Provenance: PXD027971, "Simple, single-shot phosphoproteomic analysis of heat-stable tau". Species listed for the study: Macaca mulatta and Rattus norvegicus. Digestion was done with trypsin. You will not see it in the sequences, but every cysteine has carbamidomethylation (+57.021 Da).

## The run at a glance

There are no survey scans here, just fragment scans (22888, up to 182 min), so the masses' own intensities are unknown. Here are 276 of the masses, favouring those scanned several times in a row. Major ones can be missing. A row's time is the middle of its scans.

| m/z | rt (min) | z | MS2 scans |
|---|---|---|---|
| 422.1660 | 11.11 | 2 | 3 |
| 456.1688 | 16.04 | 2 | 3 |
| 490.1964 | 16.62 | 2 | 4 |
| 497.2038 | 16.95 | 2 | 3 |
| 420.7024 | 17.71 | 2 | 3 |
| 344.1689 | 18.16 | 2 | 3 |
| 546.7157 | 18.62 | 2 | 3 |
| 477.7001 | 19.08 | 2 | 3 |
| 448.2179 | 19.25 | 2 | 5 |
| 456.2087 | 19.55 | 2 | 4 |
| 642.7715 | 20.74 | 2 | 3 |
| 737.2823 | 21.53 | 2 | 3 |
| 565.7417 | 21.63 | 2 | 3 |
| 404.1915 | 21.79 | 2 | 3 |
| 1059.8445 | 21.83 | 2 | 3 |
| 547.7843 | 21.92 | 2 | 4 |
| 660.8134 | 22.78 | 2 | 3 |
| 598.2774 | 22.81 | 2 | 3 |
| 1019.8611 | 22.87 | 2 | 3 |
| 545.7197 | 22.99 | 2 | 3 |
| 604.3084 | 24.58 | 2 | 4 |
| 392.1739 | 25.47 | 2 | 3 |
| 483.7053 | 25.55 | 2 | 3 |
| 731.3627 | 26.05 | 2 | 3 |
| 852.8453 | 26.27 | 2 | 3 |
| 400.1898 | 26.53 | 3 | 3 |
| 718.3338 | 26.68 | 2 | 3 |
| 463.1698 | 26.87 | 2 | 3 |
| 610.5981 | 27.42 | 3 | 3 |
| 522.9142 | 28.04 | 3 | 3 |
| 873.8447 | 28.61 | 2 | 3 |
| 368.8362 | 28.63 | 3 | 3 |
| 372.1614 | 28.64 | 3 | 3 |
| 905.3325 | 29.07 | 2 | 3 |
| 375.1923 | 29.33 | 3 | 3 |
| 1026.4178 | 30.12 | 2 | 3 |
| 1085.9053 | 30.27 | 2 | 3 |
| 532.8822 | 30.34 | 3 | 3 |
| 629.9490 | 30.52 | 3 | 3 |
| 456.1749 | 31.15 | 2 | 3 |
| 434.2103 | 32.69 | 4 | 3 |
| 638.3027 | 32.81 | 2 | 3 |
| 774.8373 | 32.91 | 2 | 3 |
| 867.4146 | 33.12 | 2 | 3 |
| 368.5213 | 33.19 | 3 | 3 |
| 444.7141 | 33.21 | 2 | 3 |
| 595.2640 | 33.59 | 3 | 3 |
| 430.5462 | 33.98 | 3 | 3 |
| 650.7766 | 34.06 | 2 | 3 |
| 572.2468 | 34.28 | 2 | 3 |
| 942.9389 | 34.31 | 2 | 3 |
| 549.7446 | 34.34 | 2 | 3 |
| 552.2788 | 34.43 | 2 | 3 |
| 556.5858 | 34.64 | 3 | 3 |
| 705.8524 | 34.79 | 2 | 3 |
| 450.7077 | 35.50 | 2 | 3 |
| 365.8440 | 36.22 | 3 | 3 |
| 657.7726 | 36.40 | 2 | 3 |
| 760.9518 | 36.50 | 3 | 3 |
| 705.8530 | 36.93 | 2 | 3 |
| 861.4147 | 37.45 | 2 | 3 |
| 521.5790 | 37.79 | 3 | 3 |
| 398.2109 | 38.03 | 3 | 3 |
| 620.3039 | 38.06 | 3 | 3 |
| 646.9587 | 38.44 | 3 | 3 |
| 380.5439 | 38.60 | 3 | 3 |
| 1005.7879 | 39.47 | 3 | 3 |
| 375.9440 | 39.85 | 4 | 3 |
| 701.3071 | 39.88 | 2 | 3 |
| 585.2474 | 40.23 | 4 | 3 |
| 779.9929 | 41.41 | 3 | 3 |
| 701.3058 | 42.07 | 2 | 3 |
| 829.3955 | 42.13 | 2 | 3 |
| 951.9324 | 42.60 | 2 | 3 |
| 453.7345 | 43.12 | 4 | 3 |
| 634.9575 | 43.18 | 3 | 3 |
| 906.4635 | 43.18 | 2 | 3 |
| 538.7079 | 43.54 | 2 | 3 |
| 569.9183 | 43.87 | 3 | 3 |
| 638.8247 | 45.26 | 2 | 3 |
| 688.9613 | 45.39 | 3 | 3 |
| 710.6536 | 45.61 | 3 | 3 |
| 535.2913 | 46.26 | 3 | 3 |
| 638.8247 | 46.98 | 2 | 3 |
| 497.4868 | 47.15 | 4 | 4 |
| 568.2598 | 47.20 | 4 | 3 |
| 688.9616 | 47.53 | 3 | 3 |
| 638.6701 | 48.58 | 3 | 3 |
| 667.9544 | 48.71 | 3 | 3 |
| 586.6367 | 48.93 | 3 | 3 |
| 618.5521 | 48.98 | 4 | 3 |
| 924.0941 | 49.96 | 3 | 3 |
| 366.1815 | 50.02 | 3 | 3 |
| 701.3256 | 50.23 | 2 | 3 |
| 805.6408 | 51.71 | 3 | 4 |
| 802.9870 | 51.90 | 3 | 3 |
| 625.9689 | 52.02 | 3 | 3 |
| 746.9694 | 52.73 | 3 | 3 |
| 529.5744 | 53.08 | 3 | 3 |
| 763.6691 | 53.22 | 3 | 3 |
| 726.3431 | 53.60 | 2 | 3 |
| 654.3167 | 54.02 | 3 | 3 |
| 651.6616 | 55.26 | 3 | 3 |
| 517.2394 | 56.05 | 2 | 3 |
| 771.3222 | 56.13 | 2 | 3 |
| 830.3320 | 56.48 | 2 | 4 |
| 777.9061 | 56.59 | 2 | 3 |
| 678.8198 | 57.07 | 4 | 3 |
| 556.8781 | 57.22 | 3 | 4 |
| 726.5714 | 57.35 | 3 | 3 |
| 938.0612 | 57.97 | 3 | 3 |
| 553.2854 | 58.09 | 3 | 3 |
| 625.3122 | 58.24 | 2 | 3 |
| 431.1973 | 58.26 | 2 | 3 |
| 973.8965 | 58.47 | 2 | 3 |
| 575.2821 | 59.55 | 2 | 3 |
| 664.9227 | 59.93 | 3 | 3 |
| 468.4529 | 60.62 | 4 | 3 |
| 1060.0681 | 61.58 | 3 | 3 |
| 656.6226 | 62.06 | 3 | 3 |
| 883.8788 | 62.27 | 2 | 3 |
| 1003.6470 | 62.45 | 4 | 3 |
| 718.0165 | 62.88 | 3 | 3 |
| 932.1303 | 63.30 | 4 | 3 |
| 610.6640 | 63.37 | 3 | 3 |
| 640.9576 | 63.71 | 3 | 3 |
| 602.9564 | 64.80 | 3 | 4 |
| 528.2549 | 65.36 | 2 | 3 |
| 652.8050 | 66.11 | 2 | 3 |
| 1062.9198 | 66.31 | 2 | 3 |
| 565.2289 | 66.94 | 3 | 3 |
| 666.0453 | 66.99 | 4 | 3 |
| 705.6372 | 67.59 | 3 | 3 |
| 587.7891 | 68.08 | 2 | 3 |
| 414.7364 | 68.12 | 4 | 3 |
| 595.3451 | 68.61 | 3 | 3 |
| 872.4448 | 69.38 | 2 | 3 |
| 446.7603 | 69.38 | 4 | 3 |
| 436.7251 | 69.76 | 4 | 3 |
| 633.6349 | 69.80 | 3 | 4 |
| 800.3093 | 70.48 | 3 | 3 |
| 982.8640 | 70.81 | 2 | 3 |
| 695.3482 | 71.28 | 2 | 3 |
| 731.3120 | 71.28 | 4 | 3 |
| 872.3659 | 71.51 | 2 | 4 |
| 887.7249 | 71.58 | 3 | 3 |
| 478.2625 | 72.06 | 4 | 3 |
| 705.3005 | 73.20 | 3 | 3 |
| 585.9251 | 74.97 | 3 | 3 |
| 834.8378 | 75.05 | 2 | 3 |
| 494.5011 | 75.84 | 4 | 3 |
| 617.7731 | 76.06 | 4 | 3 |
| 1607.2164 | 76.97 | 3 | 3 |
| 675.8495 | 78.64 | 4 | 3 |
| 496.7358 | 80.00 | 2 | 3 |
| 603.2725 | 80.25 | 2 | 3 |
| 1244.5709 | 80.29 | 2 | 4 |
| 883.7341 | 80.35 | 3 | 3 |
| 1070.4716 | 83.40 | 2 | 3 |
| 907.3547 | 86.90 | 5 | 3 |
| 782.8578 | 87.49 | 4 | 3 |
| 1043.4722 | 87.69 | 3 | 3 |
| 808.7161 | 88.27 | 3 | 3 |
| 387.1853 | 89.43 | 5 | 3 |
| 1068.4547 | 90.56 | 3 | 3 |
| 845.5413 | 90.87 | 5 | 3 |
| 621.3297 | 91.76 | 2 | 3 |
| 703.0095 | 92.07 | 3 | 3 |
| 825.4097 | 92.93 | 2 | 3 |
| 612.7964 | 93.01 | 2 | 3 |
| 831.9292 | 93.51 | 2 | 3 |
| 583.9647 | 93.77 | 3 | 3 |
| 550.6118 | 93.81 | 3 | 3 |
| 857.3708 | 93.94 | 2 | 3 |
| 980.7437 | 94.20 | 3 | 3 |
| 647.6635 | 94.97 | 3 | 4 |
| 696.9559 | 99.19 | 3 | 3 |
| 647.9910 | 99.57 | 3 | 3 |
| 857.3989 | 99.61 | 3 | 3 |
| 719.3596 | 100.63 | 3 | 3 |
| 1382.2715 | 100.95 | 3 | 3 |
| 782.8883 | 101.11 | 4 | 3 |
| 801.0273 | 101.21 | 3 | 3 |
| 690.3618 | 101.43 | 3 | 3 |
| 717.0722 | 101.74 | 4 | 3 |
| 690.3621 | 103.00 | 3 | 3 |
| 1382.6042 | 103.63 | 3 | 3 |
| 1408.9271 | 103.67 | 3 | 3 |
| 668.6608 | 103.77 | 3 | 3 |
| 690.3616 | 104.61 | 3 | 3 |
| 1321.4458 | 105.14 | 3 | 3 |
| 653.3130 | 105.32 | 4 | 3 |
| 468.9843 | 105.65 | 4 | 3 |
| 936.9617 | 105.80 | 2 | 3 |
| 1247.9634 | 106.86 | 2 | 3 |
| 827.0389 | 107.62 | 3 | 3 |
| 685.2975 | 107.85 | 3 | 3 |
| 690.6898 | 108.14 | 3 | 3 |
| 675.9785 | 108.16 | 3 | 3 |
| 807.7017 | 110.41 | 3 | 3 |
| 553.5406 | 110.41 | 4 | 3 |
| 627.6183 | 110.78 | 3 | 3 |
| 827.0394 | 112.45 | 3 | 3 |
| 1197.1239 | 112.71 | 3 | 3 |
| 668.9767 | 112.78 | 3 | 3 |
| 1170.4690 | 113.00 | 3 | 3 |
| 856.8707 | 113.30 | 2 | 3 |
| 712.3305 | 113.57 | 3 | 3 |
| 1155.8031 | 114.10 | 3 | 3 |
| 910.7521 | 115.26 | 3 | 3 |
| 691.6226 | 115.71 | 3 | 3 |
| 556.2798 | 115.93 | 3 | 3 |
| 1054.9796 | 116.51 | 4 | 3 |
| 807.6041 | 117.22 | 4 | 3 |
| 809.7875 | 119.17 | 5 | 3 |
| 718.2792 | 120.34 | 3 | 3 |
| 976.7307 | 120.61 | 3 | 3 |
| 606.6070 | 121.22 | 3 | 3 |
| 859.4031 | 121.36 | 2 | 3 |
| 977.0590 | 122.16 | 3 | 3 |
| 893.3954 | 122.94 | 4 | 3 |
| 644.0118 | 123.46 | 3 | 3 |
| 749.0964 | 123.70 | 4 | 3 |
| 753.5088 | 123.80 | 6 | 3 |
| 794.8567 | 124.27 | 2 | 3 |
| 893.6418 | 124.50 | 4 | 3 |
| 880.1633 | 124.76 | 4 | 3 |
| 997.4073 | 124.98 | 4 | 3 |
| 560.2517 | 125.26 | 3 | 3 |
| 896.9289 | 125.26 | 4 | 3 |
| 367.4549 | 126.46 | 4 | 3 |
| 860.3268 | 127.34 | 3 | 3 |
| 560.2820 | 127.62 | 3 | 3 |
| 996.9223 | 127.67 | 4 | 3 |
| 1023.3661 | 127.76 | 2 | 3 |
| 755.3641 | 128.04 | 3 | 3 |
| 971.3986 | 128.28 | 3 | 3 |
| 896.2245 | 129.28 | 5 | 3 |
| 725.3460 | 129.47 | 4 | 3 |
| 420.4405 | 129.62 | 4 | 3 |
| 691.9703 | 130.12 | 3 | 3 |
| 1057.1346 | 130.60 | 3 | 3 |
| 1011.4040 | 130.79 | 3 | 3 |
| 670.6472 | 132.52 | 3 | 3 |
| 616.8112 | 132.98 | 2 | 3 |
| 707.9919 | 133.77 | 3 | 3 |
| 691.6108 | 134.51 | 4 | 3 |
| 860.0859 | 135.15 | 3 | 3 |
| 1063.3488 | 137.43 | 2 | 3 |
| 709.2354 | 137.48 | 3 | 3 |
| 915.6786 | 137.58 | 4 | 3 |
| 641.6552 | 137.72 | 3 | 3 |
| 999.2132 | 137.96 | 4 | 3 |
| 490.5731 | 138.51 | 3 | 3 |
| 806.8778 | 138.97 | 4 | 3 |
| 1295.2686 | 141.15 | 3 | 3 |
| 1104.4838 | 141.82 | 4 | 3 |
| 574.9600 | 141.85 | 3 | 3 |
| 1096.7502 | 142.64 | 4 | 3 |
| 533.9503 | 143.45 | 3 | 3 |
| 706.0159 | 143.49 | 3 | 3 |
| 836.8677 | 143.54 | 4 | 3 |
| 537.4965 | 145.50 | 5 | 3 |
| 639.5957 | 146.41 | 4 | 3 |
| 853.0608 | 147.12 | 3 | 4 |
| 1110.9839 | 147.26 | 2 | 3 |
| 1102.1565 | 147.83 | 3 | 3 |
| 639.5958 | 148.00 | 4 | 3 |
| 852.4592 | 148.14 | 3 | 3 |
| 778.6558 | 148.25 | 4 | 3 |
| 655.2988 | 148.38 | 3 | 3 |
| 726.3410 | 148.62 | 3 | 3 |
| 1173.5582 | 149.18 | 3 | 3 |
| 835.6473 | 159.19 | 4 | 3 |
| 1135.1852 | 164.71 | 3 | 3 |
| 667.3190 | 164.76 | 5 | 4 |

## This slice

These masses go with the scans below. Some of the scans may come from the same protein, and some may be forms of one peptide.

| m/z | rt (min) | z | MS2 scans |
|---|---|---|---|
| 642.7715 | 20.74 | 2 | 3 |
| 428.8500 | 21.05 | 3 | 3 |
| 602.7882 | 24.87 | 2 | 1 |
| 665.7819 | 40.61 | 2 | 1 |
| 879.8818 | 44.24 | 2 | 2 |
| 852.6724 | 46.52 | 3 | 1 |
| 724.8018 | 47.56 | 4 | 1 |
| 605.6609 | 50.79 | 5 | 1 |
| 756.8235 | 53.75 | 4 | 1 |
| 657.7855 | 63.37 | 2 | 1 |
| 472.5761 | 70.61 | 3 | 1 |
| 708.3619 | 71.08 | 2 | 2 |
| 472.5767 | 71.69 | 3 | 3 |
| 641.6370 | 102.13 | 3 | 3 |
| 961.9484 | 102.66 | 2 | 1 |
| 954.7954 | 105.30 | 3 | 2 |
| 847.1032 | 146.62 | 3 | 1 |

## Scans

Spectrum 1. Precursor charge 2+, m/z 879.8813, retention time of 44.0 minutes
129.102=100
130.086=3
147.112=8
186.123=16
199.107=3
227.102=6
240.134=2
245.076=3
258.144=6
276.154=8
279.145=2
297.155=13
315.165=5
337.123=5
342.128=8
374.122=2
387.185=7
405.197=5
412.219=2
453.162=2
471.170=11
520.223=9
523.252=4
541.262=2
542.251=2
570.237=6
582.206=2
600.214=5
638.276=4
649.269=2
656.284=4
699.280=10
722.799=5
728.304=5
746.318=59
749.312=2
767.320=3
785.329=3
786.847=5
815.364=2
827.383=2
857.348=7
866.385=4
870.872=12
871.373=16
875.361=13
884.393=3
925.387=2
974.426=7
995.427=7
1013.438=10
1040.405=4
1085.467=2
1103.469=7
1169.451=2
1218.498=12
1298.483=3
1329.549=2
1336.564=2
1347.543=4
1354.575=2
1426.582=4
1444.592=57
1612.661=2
Best match: EGKPEDEVEPEDEEK (near certain, 99%)
Fragment annotation:
129.10: y(1)-H2O
746.32: y(6)
1444.59: y(12)
871.37: parent-NH3++
186.12: internal GK
875.36: y(7)
297.16: b(3)-H2O
870.87: parent-H2O++
1218.50: y(10)
471.17: internal PEDE
699.28: internal PEDEVE
1013.44: b(9)
520.22: y(4)
342.13: internal PED
276.15: y(2)
147.11: y(1)
1103.47: y(9)
995.43: b(9)-H2O
974.43: y(8)
857.35: y(7)-H2O
387.19: y(3)-H2O
258.14: y(2)-H2O
227.10: internal PE
570.24: internal PEDEV
405.20: y(3)
600.21: internal PEDEE
722.80: y(12)++
786.85: y(13)++
728.30: y(6)-H2O
315.17: b(3)
638.28: b(6)-H2O
1347.54: y(11)
866.39: b(8)-H2O
1426.58: y(12)-H2O
656.28: b(6)
523.25: b(5)-H2O
130.09: y(1)-NH3
884.39: b(8)
199.11: internal PE-CO
785.33: b(7)
767.32: b(7)-H2O
245.08: internal ED
541.26: b(5)
412.22: b(4)
649.27: y(5)
1336.56: b(12)-H2O
1085.47: y(9)-H2O
815.36: y(14)++
1354.58: b(12)
1612.66: b(14)

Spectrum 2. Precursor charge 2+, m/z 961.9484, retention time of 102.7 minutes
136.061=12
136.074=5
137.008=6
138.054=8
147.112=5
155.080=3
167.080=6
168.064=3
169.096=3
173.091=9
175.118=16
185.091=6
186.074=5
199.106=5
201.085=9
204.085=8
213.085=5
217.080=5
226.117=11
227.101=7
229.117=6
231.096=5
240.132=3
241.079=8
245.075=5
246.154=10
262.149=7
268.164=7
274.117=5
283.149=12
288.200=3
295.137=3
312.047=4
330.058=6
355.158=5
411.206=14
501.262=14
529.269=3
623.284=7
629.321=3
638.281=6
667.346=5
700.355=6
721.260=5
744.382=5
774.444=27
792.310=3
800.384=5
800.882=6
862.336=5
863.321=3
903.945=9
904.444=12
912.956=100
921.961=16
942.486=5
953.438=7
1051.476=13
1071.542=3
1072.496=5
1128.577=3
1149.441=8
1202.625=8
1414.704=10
Best match: RGS[+79.9663]QPDAELDGAGTSLLR (very likely, 90%)
Fragment annotation:
912.96: parent-H3PO4++
774.44: y(8)
175.12: y(1)
411.21: b(4)-H3PO4
1051.48: b(10)-H3PO4
283.15: b(3)-H3PO4
226.12: internal QP
1414.70: y(14)
201.09: internal AE
173.09: internal AE-CO
1202.63: y(12)
1149.44: b(10)
623.28: b(6)-H3PO4
953.44: parent-NH3++
185.09: internal PD-CO
229.12: internal LD
213.09: internal PD
721.26: b(6)
792.31: b(7)
288.20: y(2)

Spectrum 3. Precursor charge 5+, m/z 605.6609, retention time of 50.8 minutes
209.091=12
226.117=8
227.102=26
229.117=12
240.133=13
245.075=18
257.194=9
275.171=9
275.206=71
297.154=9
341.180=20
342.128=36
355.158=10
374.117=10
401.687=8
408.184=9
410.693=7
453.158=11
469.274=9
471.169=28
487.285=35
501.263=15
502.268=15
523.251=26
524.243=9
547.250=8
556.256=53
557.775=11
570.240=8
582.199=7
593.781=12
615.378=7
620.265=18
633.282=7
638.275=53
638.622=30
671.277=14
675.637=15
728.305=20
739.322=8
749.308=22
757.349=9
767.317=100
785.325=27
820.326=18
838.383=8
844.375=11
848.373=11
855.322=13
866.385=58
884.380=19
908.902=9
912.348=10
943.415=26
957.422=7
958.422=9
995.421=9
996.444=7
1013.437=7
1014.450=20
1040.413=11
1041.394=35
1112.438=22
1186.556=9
Best match: EGKPEDEVEPEDEEKS[+79.9663]DEEEKPDKK (very likely, 90%)
Fragment annotation:
767.32: b(7)-H2O
275.21: y(2)
866.39: b(8)-H2O
638.28: b(6)-H2O
342.13: internal PED
487.29: y(4)
471.17: internal PEDE
785.33: b(7)
523.25: b(5)-H2O
227.10: internal PE
728.31: internal PEDEEK
341.18: internal KPD
245.08: internal ED
620.27: b(11)++
671.28: y(16)+++
209.09: internal PE-H2O
229.12: internal EV
593.78: y(10)-H3PO4++
844.38: y(14)-H3PO4++
374.12: internal EDE
908.90: y(15)-H3PO4++
297.15: b(3)-H2O
1186.56: y(10)-H3PO4
257.19: y(2)-H2O
995.42: b(9)-H2O
469.27: y(4)-H2O
570.24: internal PEDEV
957.42: y(16)-H3PO4++
1013.44: b(9)
615.38: y(5)

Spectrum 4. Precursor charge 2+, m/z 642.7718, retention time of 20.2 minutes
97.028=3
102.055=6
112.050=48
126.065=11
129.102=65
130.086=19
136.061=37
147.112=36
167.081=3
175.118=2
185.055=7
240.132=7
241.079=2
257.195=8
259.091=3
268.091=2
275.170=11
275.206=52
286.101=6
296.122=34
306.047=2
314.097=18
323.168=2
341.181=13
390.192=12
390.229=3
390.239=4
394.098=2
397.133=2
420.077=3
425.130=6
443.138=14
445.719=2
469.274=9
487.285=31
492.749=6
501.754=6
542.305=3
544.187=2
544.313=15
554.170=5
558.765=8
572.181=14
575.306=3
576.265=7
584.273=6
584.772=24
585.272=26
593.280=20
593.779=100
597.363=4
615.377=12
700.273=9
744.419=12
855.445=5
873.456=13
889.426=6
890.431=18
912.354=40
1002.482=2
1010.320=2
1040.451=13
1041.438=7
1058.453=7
Compared with scan 3, this peptide measures about 1739.74 Da lighter. The peaks in common include that scan's y(2), y(4) and y(5).
Best match: S[+79.9663]DEEEKPDKK (near certain, 99%)
Fragment annotation:
593.78: parent-H3PO4++
129.10: y(1)-H2O
275.21: y(2)
912.35: b(8)-H3PO4
147.11: y(1)
487.29: y(4)
130.09: y(1)-NH3
314.10: b(3)-H3PO4
443.14: b(4)-H3PO4
572.18: b(5)-H3PO4
341.18: internal KPD
873.46: y(7)
1040.45: b(9)-H3PO4
744.42: y(6)
615.38: y(5)
469.27: y(4)-H2O
700.27: b(6)-H3PO4
257.20: y(2)-H2O
185.06: b(2)-H3PO4
102.06: imm. E
501.75: y(8)++
492.75: y(8)-H2O++
855.45: y(7)-H2O
597.36: y(5)-H2O
259.09: internal EE
390.23: y(3)
241.08: internal EE-H2O
1010.32: b(8)

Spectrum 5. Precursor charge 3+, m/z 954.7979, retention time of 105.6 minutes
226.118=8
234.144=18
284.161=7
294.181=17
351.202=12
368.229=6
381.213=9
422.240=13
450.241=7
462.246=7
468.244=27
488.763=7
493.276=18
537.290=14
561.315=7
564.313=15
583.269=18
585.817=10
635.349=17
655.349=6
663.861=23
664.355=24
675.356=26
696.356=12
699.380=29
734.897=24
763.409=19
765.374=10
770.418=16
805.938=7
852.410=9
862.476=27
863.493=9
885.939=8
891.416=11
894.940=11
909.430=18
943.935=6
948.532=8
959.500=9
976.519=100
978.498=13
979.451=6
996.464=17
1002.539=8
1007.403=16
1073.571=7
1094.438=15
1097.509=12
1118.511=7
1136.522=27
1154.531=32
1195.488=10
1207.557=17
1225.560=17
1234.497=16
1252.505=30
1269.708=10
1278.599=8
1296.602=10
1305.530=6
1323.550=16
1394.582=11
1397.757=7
Best match: TSLPQHVVNPPVGAAAAGTSGSS[+79.9663]LDSFSK (likely, 80%); TSLPQHVVNPPVGAAAAGTSGS[+79.9663]SLDSFSK (long shot, 20%)
The site of the modification is ambiguous.
Fragment annotation for the leading candidate:
976.52: b(9)
1154.53: y(12)-H3PO4
1252.51: y(12)
699.38: b(14)++
468.24: y(4)
862.48: b(8)
675.36: internal PQHVVN
734.90: b(15)++
663.86: b(13)++
763.41: b(7)
234.14: y(2)
493.28: internal PPVGAA
909.43: y(9)-H3PO4
583.27: y(5)
635.35: b(12)++
294.18: internal PPV
1225.56: y(13)-H3PO4
996.46: y(10)-H3PO4
1007.40: y(9)
770.42: b(16)++
1234.50: y(12)-H2O
1323.55: y(13)
1094.44: y(10)
537.29: b(10)++
422.24: internal PPVGA
351.20: internal PPVG
696.36: y(6)
1097.51: y(11)-H3PO4
894.94: y(20)-H3PO4++
1394.58: y(14)
1195.49: y(11)
1296.60: y(14)-H3PO4
585.82: b(11)++
765.37: y(7)-H3PO4
852.41: y(8)-H3PO4
959.50: b(9)-NH3
381.21: y(3)
226.12: internal PQ
948.53: a(9)
462.25: internal PQHV
805.94: b(17)++
561.32: internal PQHVV
1073.57: b(10)
284.16: b(3)-H2O
488.76: b(9)++
1397.76: b(14)
1305.53: y(13)-H2O
943.94: y(20)++
655.35: b(13)-NH3++

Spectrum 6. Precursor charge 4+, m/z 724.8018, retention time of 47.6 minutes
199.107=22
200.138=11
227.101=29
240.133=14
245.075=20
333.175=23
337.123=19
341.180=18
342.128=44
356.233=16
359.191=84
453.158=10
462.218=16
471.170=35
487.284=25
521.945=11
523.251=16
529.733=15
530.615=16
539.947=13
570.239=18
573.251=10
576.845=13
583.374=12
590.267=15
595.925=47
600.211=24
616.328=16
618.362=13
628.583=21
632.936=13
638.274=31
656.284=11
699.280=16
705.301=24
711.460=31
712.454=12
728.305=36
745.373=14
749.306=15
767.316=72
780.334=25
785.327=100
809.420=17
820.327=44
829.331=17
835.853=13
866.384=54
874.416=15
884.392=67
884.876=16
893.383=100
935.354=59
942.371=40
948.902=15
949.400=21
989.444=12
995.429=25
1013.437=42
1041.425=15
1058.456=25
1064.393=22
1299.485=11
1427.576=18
Relative to scan 3, this peptide measures about 128.09 Da lighter. Shared peaks include scan 3's b(7) and b(9). Moved by the same mass, divided by the ion's charge: that scan's y(4) to 359.19 (y(3) here), y(5) to 487.28 (y(4) here), y(16)+++ to 628.58 (y(15)+++ here).
Best match: EGKPEDEVEPEDEEKS[+79.9663]DEEEKPDK (near certain, 99%)
Fragment annotation:
785.33: b(7)
893.38: y(15)-H3PO4++
359.19: y(3)
767.32: b(7)-H2O
884.39: b(8)
866.38: b(8)-H2O
820.33: y(13)-H2O++
342.13: internal PED
1013.44: b(9)
942.37: y(15)++
728.31: internal PEDEEK
471.17: internal PEDE
638.27: b(6)-H2O
227.10: internal PE
1058.46: y(9)-H3PO4
780.33: y(13)-H3PO4++
995.43: b(9)-H2O
487.28: y(4)
600.21: internal PEDEE
199.11: internal PE-CO
628.58: y(15)+++
245.08: internal ED
341.18: y(3)-H2O
570.24: internal PEDEV
829.33: y(13)++
699.28: internal PEDEVE
523.25: b(5)-H2O
616.33: y(5)
529.73: y(9)-H3PO4++
874.42: y(7)
745.37: y(6)
989.44: y(8)
656.28: b(6)

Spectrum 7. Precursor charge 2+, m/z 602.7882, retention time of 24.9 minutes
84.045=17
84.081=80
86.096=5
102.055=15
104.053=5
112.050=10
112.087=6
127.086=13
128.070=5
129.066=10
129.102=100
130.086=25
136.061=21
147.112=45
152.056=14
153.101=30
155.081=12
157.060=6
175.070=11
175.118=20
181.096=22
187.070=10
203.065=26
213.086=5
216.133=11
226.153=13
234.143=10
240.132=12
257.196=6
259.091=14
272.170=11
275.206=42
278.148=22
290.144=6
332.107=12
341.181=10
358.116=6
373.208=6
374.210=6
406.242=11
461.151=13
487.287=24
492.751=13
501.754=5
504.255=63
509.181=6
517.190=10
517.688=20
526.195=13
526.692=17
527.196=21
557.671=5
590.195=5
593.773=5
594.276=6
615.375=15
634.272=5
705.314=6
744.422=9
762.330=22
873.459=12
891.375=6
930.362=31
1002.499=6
Compared with scan 4, the neutral mass is about 79.97 Da lighter. The peaks in common include scan 4's y(1), y(2), y(4), y(5), y(6), y(7) and y(8)++. Shifted by that mass: that scan's b(8) to 930.36.
Best match: SDEEEKPDKK (near certain, 99%)
Fragment annotation:
129.10: y(1)-H2O
84.08: imm. K-NH3
147.11: y(1)
275.21: y(2)
930.36: b(8)
203.07: b(2)
130.09: y(1)-NH3
487.29: y(4)
84.05: imm. E-H2O
102.06: imm. E
615.38: y(5)
492.75: y(8)-H2O++
461.15: b(4)
873.46: y(7)
332.11: b(3)
175.07: a(2)
341.18: internal KPD
744.42: y(6)
257.20: y(2)-H2O
594.28: parent-NH3++
1002.50: y(8)
373.21: y(3)-NH3
590.20: b(5)
501.75: y(8)++
593.77: parent-H2O++

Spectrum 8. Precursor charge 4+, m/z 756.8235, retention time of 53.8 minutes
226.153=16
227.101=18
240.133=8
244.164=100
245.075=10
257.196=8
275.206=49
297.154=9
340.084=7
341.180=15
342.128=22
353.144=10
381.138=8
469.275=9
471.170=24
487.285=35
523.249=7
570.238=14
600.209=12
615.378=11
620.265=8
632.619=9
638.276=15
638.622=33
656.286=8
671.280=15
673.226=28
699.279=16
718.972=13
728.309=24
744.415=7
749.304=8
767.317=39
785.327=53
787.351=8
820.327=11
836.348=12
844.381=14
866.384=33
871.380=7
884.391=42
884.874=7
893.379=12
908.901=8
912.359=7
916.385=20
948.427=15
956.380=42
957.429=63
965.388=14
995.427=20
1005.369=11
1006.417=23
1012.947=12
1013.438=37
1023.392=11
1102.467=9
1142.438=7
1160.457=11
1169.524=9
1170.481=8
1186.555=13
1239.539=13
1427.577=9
Same neutral mass as scan 3, in a different charge state, but 3 min later. Recurring here: scan 3's b(7), b(9), b(11)++, y(2), y(4), y(5) and y(16)+++.
Best match: EGKPEDEVEPEDEEKS[+79.9663]DEEEKPDKK (very likely, 90%)
Fragment annotation:
957.43: y(16)-H3PO4++
785.33: b(7)
275.21: y(2)
884.39: b(8)
767.32: b(7)-H2O
1013.44: b(9)
487.29: y(4)
866.38: b(8)-H2O
728.31: internal PEDEEK
471.17: internal PEDE
1006.42: y(16)++
342.13: internal PED
995.43: b(9)-H2O
227.10: internal PE
699.28: internal PEDEVE
226.15: internal KP
341.18: internal KPD
671.28: y(16)+++
638.28: b(6)-H2O
844.38: y(14)-H3PO4++
570.24: internal PEDEV
1186.56: y(10)-H3PO4
1239.54: b(11)
600.21: internal PEDEE
893.38: y(14)++
615.38: y(5)
245.08: internal ED
469.28: y(4)-H2O
297.15: b(3)-H2O
656.29: b(6)
620.27: b(11)++
257.20: y(2)-H2O
908.90: y(15)-H3PO4++
523.25: b(5)-H2O
744.42: y(6)

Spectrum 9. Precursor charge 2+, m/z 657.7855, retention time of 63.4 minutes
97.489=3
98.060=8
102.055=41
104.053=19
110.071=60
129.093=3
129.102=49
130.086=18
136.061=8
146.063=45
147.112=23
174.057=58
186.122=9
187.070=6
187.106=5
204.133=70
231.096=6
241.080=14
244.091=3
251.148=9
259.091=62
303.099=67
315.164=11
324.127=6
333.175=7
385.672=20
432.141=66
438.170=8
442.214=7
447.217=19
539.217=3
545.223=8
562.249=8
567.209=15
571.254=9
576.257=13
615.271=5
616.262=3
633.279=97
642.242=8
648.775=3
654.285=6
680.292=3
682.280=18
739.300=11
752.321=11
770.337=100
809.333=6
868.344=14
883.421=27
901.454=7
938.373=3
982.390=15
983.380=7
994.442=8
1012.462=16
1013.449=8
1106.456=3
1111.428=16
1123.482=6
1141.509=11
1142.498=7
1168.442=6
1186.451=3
Best match: [+42.0106]-MEELHGENEGK (near certain, 99%)
Fragment annotation:
770.34: y(7)
633.28: y(6)
204.13: y(2)
303.10: b(2)
432.14: b(3)
259.09: internal EE
110.07: imm. H
174.06: b(1)
129.10: y(1)-H2O
146.06: a(1)
102.06: imm. E
883.42: y(8)
147.11: y(1)
385.67: y(7)++
104.05: imm. M
447.22: y(4)
130.09: y(1)-NH3
682.28: b(5)
1111.43: b(9)
1012.46: y(9)
982.39: b(8)
868.34: b(7)
241.08: internal EE-H2O
576.26: y(5)
1141.51: y(10)
752.32: y(7)-H2O
739.30: b(6)
315.16: y(3)-H2O
571.25: y(10)++
251.15: internal LH
186.12: y(2)-H2O
562.25: y(10)-H2O++
545.22: b(4)
438.17: internal HGEN
333.18: y(3)
442.21: y(8)++
187.07: internal GE
231.10: internal EE-CO
1168.44: b(10)
324.13: internal HGE
654.29: a(5)
187.11: y(2)-NH3
615.27: y(6)-H2O
648.78: parent-H2O++
244.09: internal EN

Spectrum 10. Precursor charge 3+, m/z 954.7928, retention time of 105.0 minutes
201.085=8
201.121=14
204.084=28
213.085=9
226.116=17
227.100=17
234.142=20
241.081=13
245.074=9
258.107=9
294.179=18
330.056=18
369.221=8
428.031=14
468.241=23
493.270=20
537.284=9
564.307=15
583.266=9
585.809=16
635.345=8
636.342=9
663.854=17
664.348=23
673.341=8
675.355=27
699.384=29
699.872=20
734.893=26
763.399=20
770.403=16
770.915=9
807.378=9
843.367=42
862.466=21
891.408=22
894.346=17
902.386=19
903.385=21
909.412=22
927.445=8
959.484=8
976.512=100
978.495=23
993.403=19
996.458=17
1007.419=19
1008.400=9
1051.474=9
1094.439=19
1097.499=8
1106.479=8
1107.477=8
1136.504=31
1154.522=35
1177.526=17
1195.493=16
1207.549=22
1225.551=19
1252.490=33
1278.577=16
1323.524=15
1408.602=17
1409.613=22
Best match: TSLPQHVVNPPVGAAAAGTSGS[+79.9663]SLDSFSK (toss-up, 45%); TSLPQHVVNPPVGAAAAGTSGSS[+79.9663]LDSFSK (long shot, 35%); TSLPQHVVNPPVGAAAAGTS[+79.9663]GSSLDSFSK (long shot, 20%)
The site of the modification is ambiguous.
Fragment annotation for the leading candidate:
976.51: b(9)
1154.52: y(12)-H3PO4
1252.49: y(12)
699.38: b(14)++
734.89: b(15)++
468.24: y(4)
909.41: y(9)-H3PO4
862.47: b(8)
763.40: b(7)
493.27: internal PPVGAA
234.14: y(2)
1225.55: y(13)-H3PO4
1094.44: y(10)
294.18: internal PPV
663.85: b(13)++
226.12: internal PQ
996.46: y(10)-H3PO4
585.81: b(11)++
770.40: b(16)++
1195.49: y(11)
1323.52: y(13)
201.12: internal SL
537.28: b(10)++
583.27: y(5)
635.35: b(12)++
1097.50: y(11)-H3PO4
959.48: b(9)-NH3

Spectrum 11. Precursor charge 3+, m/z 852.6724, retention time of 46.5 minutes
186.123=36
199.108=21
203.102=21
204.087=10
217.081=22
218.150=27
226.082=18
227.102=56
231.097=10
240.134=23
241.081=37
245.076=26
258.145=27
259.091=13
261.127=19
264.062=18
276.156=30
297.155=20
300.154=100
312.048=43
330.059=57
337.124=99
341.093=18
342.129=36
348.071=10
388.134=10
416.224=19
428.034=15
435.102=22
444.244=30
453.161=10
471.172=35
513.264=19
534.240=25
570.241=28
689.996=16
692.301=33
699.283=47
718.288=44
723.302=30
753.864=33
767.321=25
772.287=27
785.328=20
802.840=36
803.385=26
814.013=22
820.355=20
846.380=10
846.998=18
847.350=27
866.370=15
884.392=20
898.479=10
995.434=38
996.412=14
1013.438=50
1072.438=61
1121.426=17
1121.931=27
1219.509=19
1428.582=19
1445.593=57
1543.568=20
Compared with scan 6, this peptide measures about 340.18 Da lighter. Shared peaks include that scan's b(7), b(8) and b(9). Shifted by that mass, divided by the ion's charge: scan 6's y(7) to 534.24 (y(4) here), y(15)++ to 772.29 (y(12)++ here).
Best match: EGKPEDEVEPEDEEKS[+79.9663]DEEEK (near certain, 99%)
Fragment annotation:
1072.44: y(18)-H3PO4++
1445.59: y(12)-H3PO4
1013.44: b(9)
699.28: internal PEDEVE
718.29: y(6)-H3PO4
995.43: b(9)-H2O
342.13: internal PED
471.17: internal PEDE
276.16: y(2)
723.30: y(12)-H3PO4++
570.24: internal PEDEV
772.29: y(12)++
1121.93: y(18)++ M+1
258.15: y(2)-H2O
534.24: y(4)
767.32: b(7)-H2O
203.10: y(3)++
884.39: b(8)
297.16: b(3)-H2O
785.33: b(7)
1543.57: y(12)
847.00: parent-NH3+++
1121.43: y(18)++
996.41: b(9)-NH3
846.38: y(7)-H3PO4
388.13: internal EEE

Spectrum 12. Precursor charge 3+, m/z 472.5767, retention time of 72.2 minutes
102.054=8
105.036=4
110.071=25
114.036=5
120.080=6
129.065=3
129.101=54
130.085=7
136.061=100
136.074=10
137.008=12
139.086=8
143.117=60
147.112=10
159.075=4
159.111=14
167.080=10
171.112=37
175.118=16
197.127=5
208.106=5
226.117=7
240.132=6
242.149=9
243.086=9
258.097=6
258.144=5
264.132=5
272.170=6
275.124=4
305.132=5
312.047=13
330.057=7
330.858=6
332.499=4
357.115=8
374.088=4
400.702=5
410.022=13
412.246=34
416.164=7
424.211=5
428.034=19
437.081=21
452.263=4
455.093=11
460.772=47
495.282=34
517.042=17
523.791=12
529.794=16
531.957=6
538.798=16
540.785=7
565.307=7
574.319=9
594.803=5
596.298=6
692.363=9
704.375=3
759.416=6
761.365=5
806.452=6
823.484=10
Best match: GLASS[+79.9663]PPGGALRPR (near certain, 98%)
Fragment annotation:
143.12: a(2)
460.77: y(9)++
171.11: b(2)
495.28: y(10)-H3PO4++
412.25: y(8)++
175.12: y(1)
538.80: y(11)-H3PO4++
523.79: b(12)-H3PO4++
823.48: y(8)
242.15: b(3)
574.32: y(12)-H3PO4++
806.45: y(8)-NH3
272.17: y(2)
452.26: y(9)-NH3++

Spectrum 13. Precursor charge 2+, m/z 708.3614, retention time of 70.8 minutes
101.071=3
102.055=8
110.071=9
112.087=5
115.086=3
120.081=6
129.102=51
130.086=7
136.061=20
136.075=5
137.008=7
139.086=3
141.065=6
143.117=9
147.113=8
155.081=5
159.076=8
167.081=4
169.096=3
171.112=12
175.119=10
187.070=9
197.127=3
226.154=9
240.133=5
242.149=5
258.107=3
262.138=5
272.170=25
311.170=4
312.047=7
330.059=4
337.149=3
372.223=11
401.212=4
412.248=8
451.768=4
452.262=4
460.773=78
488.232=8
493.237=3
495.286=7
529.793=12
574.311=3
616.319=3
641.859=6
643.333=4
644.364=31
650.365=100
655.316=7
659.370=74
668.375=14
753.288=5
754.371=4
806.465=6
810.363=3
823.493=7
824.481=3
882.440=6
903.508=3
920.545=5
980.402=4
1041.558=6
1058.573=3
The same neutral mass as scan 12, at another charge. The peaks in common include that scan's b(2), b(3), y(1), y(2), y(8), y(8)++ and y(9)++.
Best match: GLASS[+79.9663]PPGGALRPR (very likely, 95%)
Fragment annotation:
460.77: y(9)++
659.37: parent-H3PO4++
272.17: y(2)
171.11: b(2)
175.12: y(1)
143.12: a(2)
412.25: y(8)++
495.29: y(10)-H3PO4++
823.49: y(8)
806.47: y(8)-NH3
242.15: b(3)
112.09: imm. R-NH3
920.55: y(9)
452.26: y(9)-NH3++
311.17: b(4)-H2O
903.51: y(9)-NH3

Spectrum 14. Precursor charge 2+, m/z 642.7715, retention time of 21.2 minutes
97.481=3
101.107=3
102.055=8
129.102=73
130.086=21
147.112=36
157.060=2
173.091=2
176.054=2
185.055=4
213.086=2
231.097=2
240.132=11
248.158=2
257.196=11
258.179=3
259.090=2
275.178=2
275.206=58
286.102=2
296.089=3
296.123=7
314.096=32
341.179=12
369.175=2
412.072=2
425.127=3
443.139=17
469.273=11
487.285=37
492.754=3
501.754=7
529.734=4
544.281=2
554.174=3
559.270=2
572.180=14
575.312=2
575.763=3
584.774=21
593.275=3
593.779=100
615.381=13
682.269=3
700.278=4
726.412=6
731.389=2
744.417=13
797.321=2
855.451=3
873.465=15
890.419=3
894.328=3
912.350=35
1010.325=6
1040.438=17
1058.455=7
Same precursor as scan 4. The peaks in common include scan 4's b(8), y(1), y(2), y(4), y(5), y(6), y(7) and y(8)++.
Best match: S[+79.9663]DEEEKPDKK (near certain, 99%)
Fragment annotation:
593.78: parent-H3PO4++
129.10: y(1)-H2O
275.21: y(2)
487.29: y(4)
147.11: y(1)
912.35: b(8)-H3PO4
314.10: b(3)-H3PO4
130.09: y(1)-NH3
443.14: b(4)-H3PO4
1040.44: b(9)-H3PO4
873.47: y(7)
572.18: b(5)-H3PO4
615.38: y(5)
744.42: y(6)
341.18: internal KPD
257.20: y(2)-H2O
469.27: y(4)-H2O
102.06: imm. E
501.75: y(8)++
1010.33: b(8)
726.41: y(6)-H2O
700.28: b(6)-H3PO4
185.06: b(2)-H3PO4
258.18: y(2)-NH3
855.45: y(7)-H2O
101.11: imm. K
492.75: y(8)-H2O++
259.09: internal EE
559.27: y(9)++
412.07: b(3)
797.32: b(7)-H3PO4
231.10: internal EE-CO
213.09: internal PD

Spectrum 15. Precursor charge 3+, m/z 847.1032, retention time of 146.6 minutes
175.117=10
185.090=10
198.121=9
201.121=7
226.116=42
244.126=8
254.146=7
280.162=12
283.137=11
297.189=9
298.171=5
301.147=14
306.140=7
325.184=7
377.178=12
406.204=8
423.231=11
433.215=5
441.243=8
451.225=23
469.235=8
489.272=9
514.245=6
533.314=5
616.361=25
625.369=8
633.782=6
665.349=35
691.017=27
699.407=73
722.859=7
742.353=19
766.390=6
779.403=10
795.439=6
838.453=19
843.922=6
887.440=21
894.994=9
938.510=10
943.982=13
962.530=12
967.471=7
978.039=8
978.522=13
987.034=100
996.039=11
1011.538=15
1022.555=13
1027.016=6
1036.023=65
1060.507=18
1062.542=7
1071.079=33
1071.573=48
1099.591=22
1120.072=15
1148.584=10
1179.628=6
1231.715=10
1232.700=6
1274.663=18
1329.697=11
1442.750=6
Best match: GSVGPAPSLSELDLRPPS[+79.9663]PINLSR (near certain, 99%)
Fragment annotation:
987.03: y(18)-H3PO4++
699.41: y(6)
1036.02: y(18)++
1071.57: y(20)-H3PO4++ M+1
226.12: b(3)-H2O
665.35: y(11)++
1071.08: y(20)-H3PO4++
616.36: y(11)-H3PO4++
451.23: b(6)-H2O
1099.59: y(21)-H3PO4++
887.44: y(15)++
838.45: y(15)-H3PO4++
1060.51: y(9)
1120.07: y(20)++
301.15: b(4)
943.98: y(16)++
1022.56: y(19)-H3PO4++
280.16: internal PSL-H2O
962.53: y(9)-H3PO4
283.14: b(4)-H2O
1329.70: y(11)
938.51: y(17)-H3PO4++
779.40: y(13)++
1148.58: y(21)++
1231.72: y(11)-H3PO4
175.12: y(1)
185.09: internal PS
489.27: y(4)
894.99: y(16)-H3PO4++
469.24: b(6)
244.13: b(3)
441.24: a(6)
722.86: y(12)++
201.12: internal SL
254.15: internal VGP
1062.54: y(19)-H2O++
325.18: internal PIN
1027.02: y(18)-H2O++
843.92: y(14)++
514.25: internal PSLSE
298.17: internal PSL

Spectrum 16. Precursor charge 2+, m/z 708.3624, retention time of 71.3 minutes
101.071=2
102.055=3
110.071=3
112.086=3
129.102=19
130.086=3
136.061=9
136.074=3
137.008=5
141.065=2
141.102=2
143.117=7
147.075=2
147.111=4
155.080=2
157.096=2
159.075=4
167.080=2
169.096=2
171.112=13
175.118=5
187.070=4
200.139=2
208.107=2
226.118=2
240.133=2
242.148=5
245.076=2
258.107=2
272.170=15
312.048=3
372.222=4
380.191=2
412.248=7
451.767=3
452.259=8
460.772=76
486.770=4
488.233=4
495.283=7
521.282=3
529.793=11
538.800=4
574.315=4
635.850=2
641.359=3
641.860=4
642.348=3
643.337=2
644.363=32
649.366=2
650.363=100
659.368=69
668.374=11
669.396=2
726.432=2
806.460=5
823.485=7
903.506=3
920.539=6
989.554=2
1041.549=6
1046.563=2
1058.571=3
The same neutral mass as scan 12, at another charge. Shared peaks include scan 12's b(2), b(3), y(1), y(2), y(8), y(8)++ and y(9)++.
Best match: GLASS[+79.9663]PPGGALRPR (near certain, 98%)
Fragment annotation:
460.77: y(9)++
659.37: parent-H3PO4++
272.17: y(2)
171.11: b(2)
452.26: y(9)-NH3++
495.28: y(10)-H3PO4++
823.49: y(8)
412.25: y(8)++
143.12: a(2)
920.54: y(9)
806.46: y(8)-NH3
175.12: y(1)
242.15: b(3)
159.08: internal AS
538.80: y(11)-H3PO4++
574.32: y(12)-H3PO4++
112.09: imm. R-NH3
903.51: y(9)-NH3
141.07: internal AS-H2O
1046.56: b(12)-H3PO4
989.55: y(10)-H3PO4
155.08: internal PG
726.43: y(7)
380.19: internal PPGGA

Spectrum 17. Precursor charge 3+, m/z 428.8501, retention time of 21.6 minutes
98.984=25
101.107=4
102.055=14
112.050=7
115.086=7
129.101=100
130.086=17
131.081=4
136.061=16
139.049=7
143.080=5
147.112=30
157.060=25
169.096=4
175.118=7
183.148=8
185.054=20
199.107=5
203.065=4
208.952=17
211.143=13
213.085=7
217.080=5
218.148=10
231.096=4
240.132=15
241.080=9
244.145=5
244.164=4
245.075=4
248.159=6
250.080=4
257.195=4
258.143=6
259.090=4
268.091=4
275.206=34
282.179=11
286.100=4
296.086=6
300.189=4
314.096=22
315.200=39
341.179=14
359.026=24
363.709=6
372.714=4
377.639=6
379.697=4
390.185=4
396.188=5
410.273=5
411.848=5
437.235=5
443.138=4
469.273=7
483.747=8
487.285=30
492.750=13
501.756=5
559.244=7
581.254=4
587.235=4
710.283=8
Same neutral mass as scan 14, at another charge and at about the same time. The peaks in common include scan 14's y(1), y(2), y(4) and y(8)++.
Best match: S[+79.9663]DEEEKPDKK (near certain, 99%)
Fragment annotation:
129.10: y(1)-H2O
275.21: y(2)
147.11: y(1)
487.29: y(4)
314.10: b(3)-H3PO4
185.05: b(2)-H3PO4
130.09: y(1)-NH3
102.06: imm. E
341.18: internal KPD
492.75: y(8)-H2O++
469.27: y(4)-H2O
363.71: y(6)-H2O++
244.15: y(4)++
437.24: y(7)++
501.76: y(8)++
396.19: parent-H3PO4+++
257.20: y(2)-H2O
101.11: imm. K
443.14: b(4)-H3PO4
372.71: y(6)++

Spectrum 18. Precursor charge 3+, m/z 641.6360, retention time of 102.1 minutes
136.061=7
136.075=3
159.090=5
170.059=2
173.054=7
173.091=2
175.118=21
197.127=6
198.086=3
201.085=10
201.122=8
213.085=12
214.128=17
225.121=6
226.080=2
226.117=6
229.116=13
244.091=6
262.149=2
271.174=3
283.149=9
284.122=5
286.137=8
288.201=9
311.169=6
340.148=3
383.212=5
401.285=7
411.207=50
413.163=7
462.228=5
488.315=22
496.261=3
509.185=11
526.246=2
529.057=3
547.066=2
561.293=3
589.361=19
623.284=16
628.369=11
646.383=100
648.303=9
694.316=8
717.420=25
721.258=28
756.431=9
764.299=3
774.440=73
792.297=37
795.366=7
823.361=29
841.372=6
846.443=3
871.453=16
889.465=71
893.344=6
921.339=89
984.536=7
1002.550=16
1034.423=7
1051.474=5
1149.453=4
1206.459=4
The same neutral mass as scan 2, at another charge. The peaks in common include that scan's b(6), b(7), b(10), y(1), y(2) and y(8).
Best match: RGS[+79.9663]QPDAELDGAGTSLLR (near certain, 99%)
Fragment annotation:
646.38: y(6)
921.34: b(8)
774.44: y(8)
889.47: y(9)
411.21: b(4)-H3PO4
792.30: b(7)
823.36: b(8)-H3PO4
721.26: b(6)
717.42: y(7)
488.32: y(4)
175.12: y(1)
589.36: y(5)
214.13: b(2)
871.45: y(9)-H2O
623.28: b(6)-H3PO4
1002.55: y(10)
229.12: internal LD
213.09: internal PD
628.37: y(6)-H2O
509.19: b(4)
201.09: internal AE
756.43: y(8)-H2O
283.15: b(3)-H3PO4
288.20: y(2)
694.32: b(7)-H3PO4
286.14: internal LDG
201.12: internal SL
173.05: internal DG
401.29: y(3)
984.54: y(10)-H2O
1034.42: b(9)
413.16: internal PDAE
226.12: internal QP
893.34: a(8)
244.09: internal DGA
1051.47: b(10)-H3PO4
284.12: internal PDA
1149.45: b(10)
1206.46: b(11)
271.17: y(2)-NH3
764.30: a(7)
173.09: internal AE-CO
526.25: internal PDAEL

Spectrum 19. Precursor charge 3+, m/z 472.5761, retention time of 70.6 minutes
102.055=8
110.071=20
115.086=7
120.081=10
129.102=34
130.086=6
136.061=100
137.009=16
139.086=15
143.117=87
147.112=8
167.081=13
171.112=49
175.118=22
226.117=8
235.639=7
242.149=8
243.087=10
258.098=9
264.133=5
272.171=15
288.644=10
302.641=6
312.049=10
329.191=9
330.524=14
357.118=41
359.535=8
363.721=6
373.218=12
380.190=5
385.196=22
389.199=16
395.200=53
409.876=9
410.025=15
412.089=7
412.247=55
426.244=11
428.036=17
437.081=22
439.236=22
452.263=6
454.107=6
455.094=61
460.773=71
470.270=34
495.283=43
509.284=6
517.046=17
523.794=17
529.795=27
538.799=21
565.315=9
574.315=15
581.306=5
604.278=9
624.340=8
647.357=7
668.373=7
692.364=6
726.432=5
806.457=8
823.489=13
The same neutral mass as scan 13, in a different charge state and at about the same time. The peaks in common include scan 13's b(2), b(3), y(1), y(2), y(8), y(8)++ and y(9)++.
Best match: GLASS[+79.9663]PPGGALRPR (near certain, 98%)
Fragment annotation:
143.12: a(2)
460.77: y(9)++
412.25: y(8)++
171.11: b(2)
495.28: y(10)-H3PO4++
175.12: y(1)
538.80: y(11)-H3PO4++
523.79: b(12)-H3PO4++
272.17: y(2)
574.32: y(12)-H3PO4++
823.49: y(8)
806.46: y(8)-NH3
242.15: b(3)
452.26: y(9)-NH3++
363.72: y(7)++
726.43: y(7)
380.19: internal PPGGA

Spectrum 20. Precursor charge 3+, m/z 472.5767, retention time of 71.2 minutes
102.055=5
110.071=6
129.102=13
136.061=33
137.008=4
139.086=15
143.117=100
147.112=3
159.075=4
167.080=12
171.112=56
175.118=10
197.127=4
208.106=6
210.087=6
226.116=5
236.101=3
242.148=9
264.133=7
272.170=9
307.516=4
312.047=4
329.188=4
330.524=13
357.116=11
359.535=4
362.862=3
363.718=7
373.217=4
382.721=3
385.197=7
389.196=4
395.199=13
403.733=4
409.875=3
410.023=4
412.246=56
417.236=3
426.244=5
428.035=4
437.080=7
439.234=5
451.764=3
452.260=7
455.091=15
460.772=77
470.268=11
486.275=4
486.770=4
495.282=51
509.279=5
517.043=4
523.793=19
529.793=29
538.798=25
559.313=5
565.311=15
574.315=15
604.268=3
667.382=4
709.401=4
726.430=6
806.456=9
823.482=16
Same precursor as scan 12. Shared peaks include that scan's b(2), b(3), y(1), y(2), y(8), y(8)++ and y(9)++.
Best match: GLASS[+79.9663]PPGGALRPR (near certain, 98%)
Fragment annotation:
143.12: a(2)
460.77: y(9)++
412.25: y(8)++
171.11: b(2)
495.28: y(10)-H3PO4++
538.80: y(11)-H3PO4++
823.48: y(8)
574.32: y(12)-H3PO4++
175.12: y(1)
272.17: y(2)
806.46: y(8)-NH3
242.15: b(3)
363.72: y(7)++
452.26: y(9)-NH3++
726.43: y(7)
159.08: internal AS
709.40: y(7)-NH3
403.73: y(8)-NH3++

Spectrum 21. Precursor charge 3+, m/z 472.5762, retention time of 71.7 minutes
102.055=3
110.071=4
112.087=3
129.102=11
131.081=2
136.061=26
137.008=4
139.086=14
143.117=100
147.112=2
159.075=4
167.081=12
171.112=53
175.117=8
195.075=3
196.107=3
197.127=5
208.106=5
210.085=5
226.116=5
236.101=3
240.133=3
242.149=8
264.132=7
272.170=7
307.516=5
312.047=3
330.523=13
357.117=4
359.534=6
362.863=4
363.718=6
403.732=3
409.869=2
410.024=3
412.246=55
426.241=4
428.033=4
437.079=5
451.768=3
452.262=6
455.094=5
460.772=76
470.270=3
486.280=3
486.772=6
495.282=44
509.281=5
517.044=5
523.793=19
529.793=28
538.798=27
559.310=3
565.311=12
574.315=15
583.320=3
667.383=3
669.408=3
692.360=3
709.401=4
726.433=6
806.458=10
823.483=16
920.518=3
The same precursor as scan 19. Recurring here: scan 19's b(3), y(1), y(2), y(7), y(7)++, y(8), y(8)++ and y(9)++.
Best match: GLASS[+79.9663]PPGGALRPR (near certain, 98%)
Fragment annotation:
143.12: a(2)
460.77: y(9)++
412.25: y(8)++
171.11: b(2)
495.28: y(10)-H3PO4++
538.80: y(11)-H3PO4++
823.48: y(8)
574.32: y(12)-H3PO4++
806.46: y(8)-NH3
242.15: b(3)
175.12: y(1)
272.17: y(2)
363.72: y(7)++
452.26: y(9)-NH3++
726.43: y(7)
159.08: internal AS
709.40: y(7)-NH3
403.73: y(8)-NH3++
112.09: imm. R-NH3
669.41: y(6)
131.08: internal AS-CO

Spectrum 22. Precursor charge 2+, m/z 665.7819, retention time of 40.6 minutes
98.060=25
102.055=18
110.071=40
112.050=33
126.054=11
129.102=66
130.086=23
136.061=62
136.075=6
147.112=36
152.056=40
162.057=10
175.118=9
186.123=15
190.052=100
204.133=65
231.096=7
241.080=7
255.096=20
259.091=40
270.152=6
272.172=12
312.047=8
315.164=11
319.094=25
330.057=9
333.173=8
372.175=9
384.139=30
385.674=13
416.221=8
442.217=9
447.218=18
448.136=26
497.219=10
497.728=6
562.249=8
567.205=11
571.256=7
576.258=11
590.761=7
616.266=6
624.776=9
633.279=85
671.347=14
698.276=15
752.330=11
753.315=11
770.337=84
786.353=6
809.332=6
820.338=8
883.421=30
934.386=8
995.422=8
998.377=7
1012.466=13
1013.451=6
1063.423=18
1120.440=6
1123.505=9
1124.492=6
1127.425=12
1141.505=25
Relative to scan 9, the neutral mass is about 15.99 Da heavier. Shared peaks include scan 9's y(6), y(7), y(7)++, y(8), y(8)++, y(9), y(10) and y(10)++. Moved by the same mass: scan 9's b(1) to 190.05, b(2) to 319.09, b(3) to 448.14, b(5) to 698.28, b(8) to 998.38.
Best match: [+42.0106]-M[+15.9949]EELHGENEGK (near certain, 99%)
Fragment annotation:
190.05: b(1)
633.28: y(6)
770.34: y(7)
129.10: y(1)-H2O
204.13: y(2)
259.09: internal EE
110.07: imm. H
147.11: y(1)
883.42: y(8)
384.14: b(3)-CH4SO
448.14: b(3)
319.09: b(2)
1141.51: y(10)
130.09: y(1)-NH3
255.10: b(2)-CH4SO
102.06: imm. E
1063.42: b(9)-CH4SO
447.22: y(4)
698.28: b(5)
186.12: y(2)-H2O
1012.47: y(9)
385.67: y(7)++
1127.43: b(9)
315.16: y(3)-H2O
752.33: y(7)-H2O
576.26: y(5)
753.32: y(7)-NH3
162.06: a(1)
497.22: b(4)-CH4SO
442.22: y(8)++
372.18: internal EEL
934.39: b(8)-CH4SO
562.25: y(10)-H2O++
333.17: y(3)
820.34: b(7)-CH4SO
998.38: b(8)
571.26: y(10)++
231.10: internal EE-CO
241.08: internal EE-H2O
1120.44: b(10)-CH4SO
497.73: y(9)-H2O++

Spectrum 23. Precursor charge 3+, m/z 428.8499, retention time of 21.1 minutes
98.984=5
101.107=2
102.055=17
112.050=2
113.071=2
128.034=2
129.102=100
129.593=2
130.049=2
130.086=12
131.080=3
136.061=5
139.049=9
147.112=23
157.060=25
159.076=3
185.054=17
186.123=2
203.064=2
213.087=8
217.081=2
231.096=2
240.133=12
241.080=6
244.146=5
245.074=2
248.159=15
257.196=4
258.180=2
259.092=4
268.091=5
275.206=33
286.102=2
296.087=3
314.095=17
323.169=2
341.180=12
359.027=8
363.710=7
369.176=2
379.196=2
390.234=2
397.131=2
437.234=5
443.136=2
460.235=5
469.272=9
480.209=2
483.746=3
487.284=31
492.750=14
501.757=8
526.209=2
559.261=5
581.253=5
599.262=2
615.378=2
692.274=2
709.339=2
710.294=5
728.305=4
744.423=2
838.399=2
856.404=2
The same neutral mass as scan 14, in a different charge state and at about the same time. The peaks in common include scan 14's y(1), y(2), y(4), y(5), y(6) and y(8)++.
Best match: S[+79.9663]DEEEKPDKK (near certain, 99%)
Fragment annotation:
129.10: y(1)-H2O
275.21: y(2)
487.28: y(4)
147.11: y(1)
185.05: b(2)-H3PO4
102.06: imm. E
314.10: b(3)-H3PO4
492.75: y(8)-H2O++
341.18: internal KPD
130.09: y(1)-NH3
469.27: y(4)-H2O
501.76: y(8)++
363.71: y(6)-H2O++
244.15: y(4)++
437.23: y(7)++
257.20: y(2)-H2O
615.38: y(5)
390.23: y(3)
744.42: y(6)
101.11: imm. K
258.18: y(2)-NH3
443.14: b(4)-H3PO4
129.59: y(2)-NH3++

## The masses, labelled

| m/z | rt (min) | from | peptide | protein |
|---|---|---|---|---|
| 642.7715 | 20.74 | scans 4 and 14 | S[+79.9663]DEEEKPDKK | Tceal6 |
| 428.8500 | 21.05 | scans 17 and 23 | S[+79.9663]DEEEKPDKK | Tceal6 |
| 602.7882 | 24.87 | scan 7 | SDEEEKPDKK | Tceal6 |
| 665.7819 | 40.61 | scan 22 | [+42.0106]-M[+15.9949]EELHGENEGK | Tceal6 |
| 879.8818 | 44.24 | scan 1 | EGKPEDEVEPEDEEK | Tceal6 |
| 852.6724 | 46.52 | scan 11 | EGKPEDEVEPEDEEKS[+79.9663]DEEEK | Tceal6 |
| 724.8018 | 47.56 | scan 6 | EGKPEDEVEPEDEEKS[+79.9663]DEEEKPDK | Tceal6 |
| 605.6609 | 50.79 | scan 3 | EGKPEDEVEPEDEEKS[+79.9663]DEEEKPDKK | Tceal6 |
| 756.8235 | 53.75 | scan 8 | EGKPEDEVEPEDEEKS[+79.9663]DEEEKPDKK | Tceal6 |
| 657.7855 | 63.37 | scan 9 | [+42.0106]-MEELHGENEGK | Tceal6 |
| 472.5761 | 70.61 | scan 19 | GLASS[+79.9663]PPGGALRPR | Prrt3 |
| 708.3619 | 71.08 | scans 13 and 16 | GLASS[+79.9663]PPGGALRPR | Prrt3 |
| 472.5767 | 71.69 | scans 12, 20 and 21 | GLASS[+79.9663]PPGGALRPR | Prrt3 |
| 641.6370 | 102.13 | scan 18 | RGS[+79.9663]QPDAELDGAGTSLLR | Prrt3 |
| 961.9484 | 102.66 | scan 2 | RGS[+79.9663]QPDAELDGAGTSLLR | Prrt3 |
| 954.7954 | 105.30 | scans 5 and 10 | TSLPQHVVNPPVGAAAAGTSGSS[+79.9663]LDSFSK (site uncertain) | Prrt3 |
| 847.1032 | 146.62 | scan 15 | GSVGPAPSLSELDLRPPS[+79.9663]PINLSR | Prrt3 |

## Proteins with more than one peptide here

- Scans 1, 3, 4, 6, 7, 8, 9, 11, 14, 17, 22 and 23: 6 peptides of Transcription elongation factor A like 3 (Tceal6, M0RBL8, Rattus norvegicus). These scans cover residues 1-11 and 15-39 of its 199 residues.
- Scans 2, 5, 10, 12, 13, 15, 16, 18, 19, 20 and 21: 4 peptides of Proline-rich transmembrane protein 3 (Prrt3, D3ZWQ0, Rattus norvegicus). These scans cover residues 787-810, 834-865 and 878-906 of its 978 residues.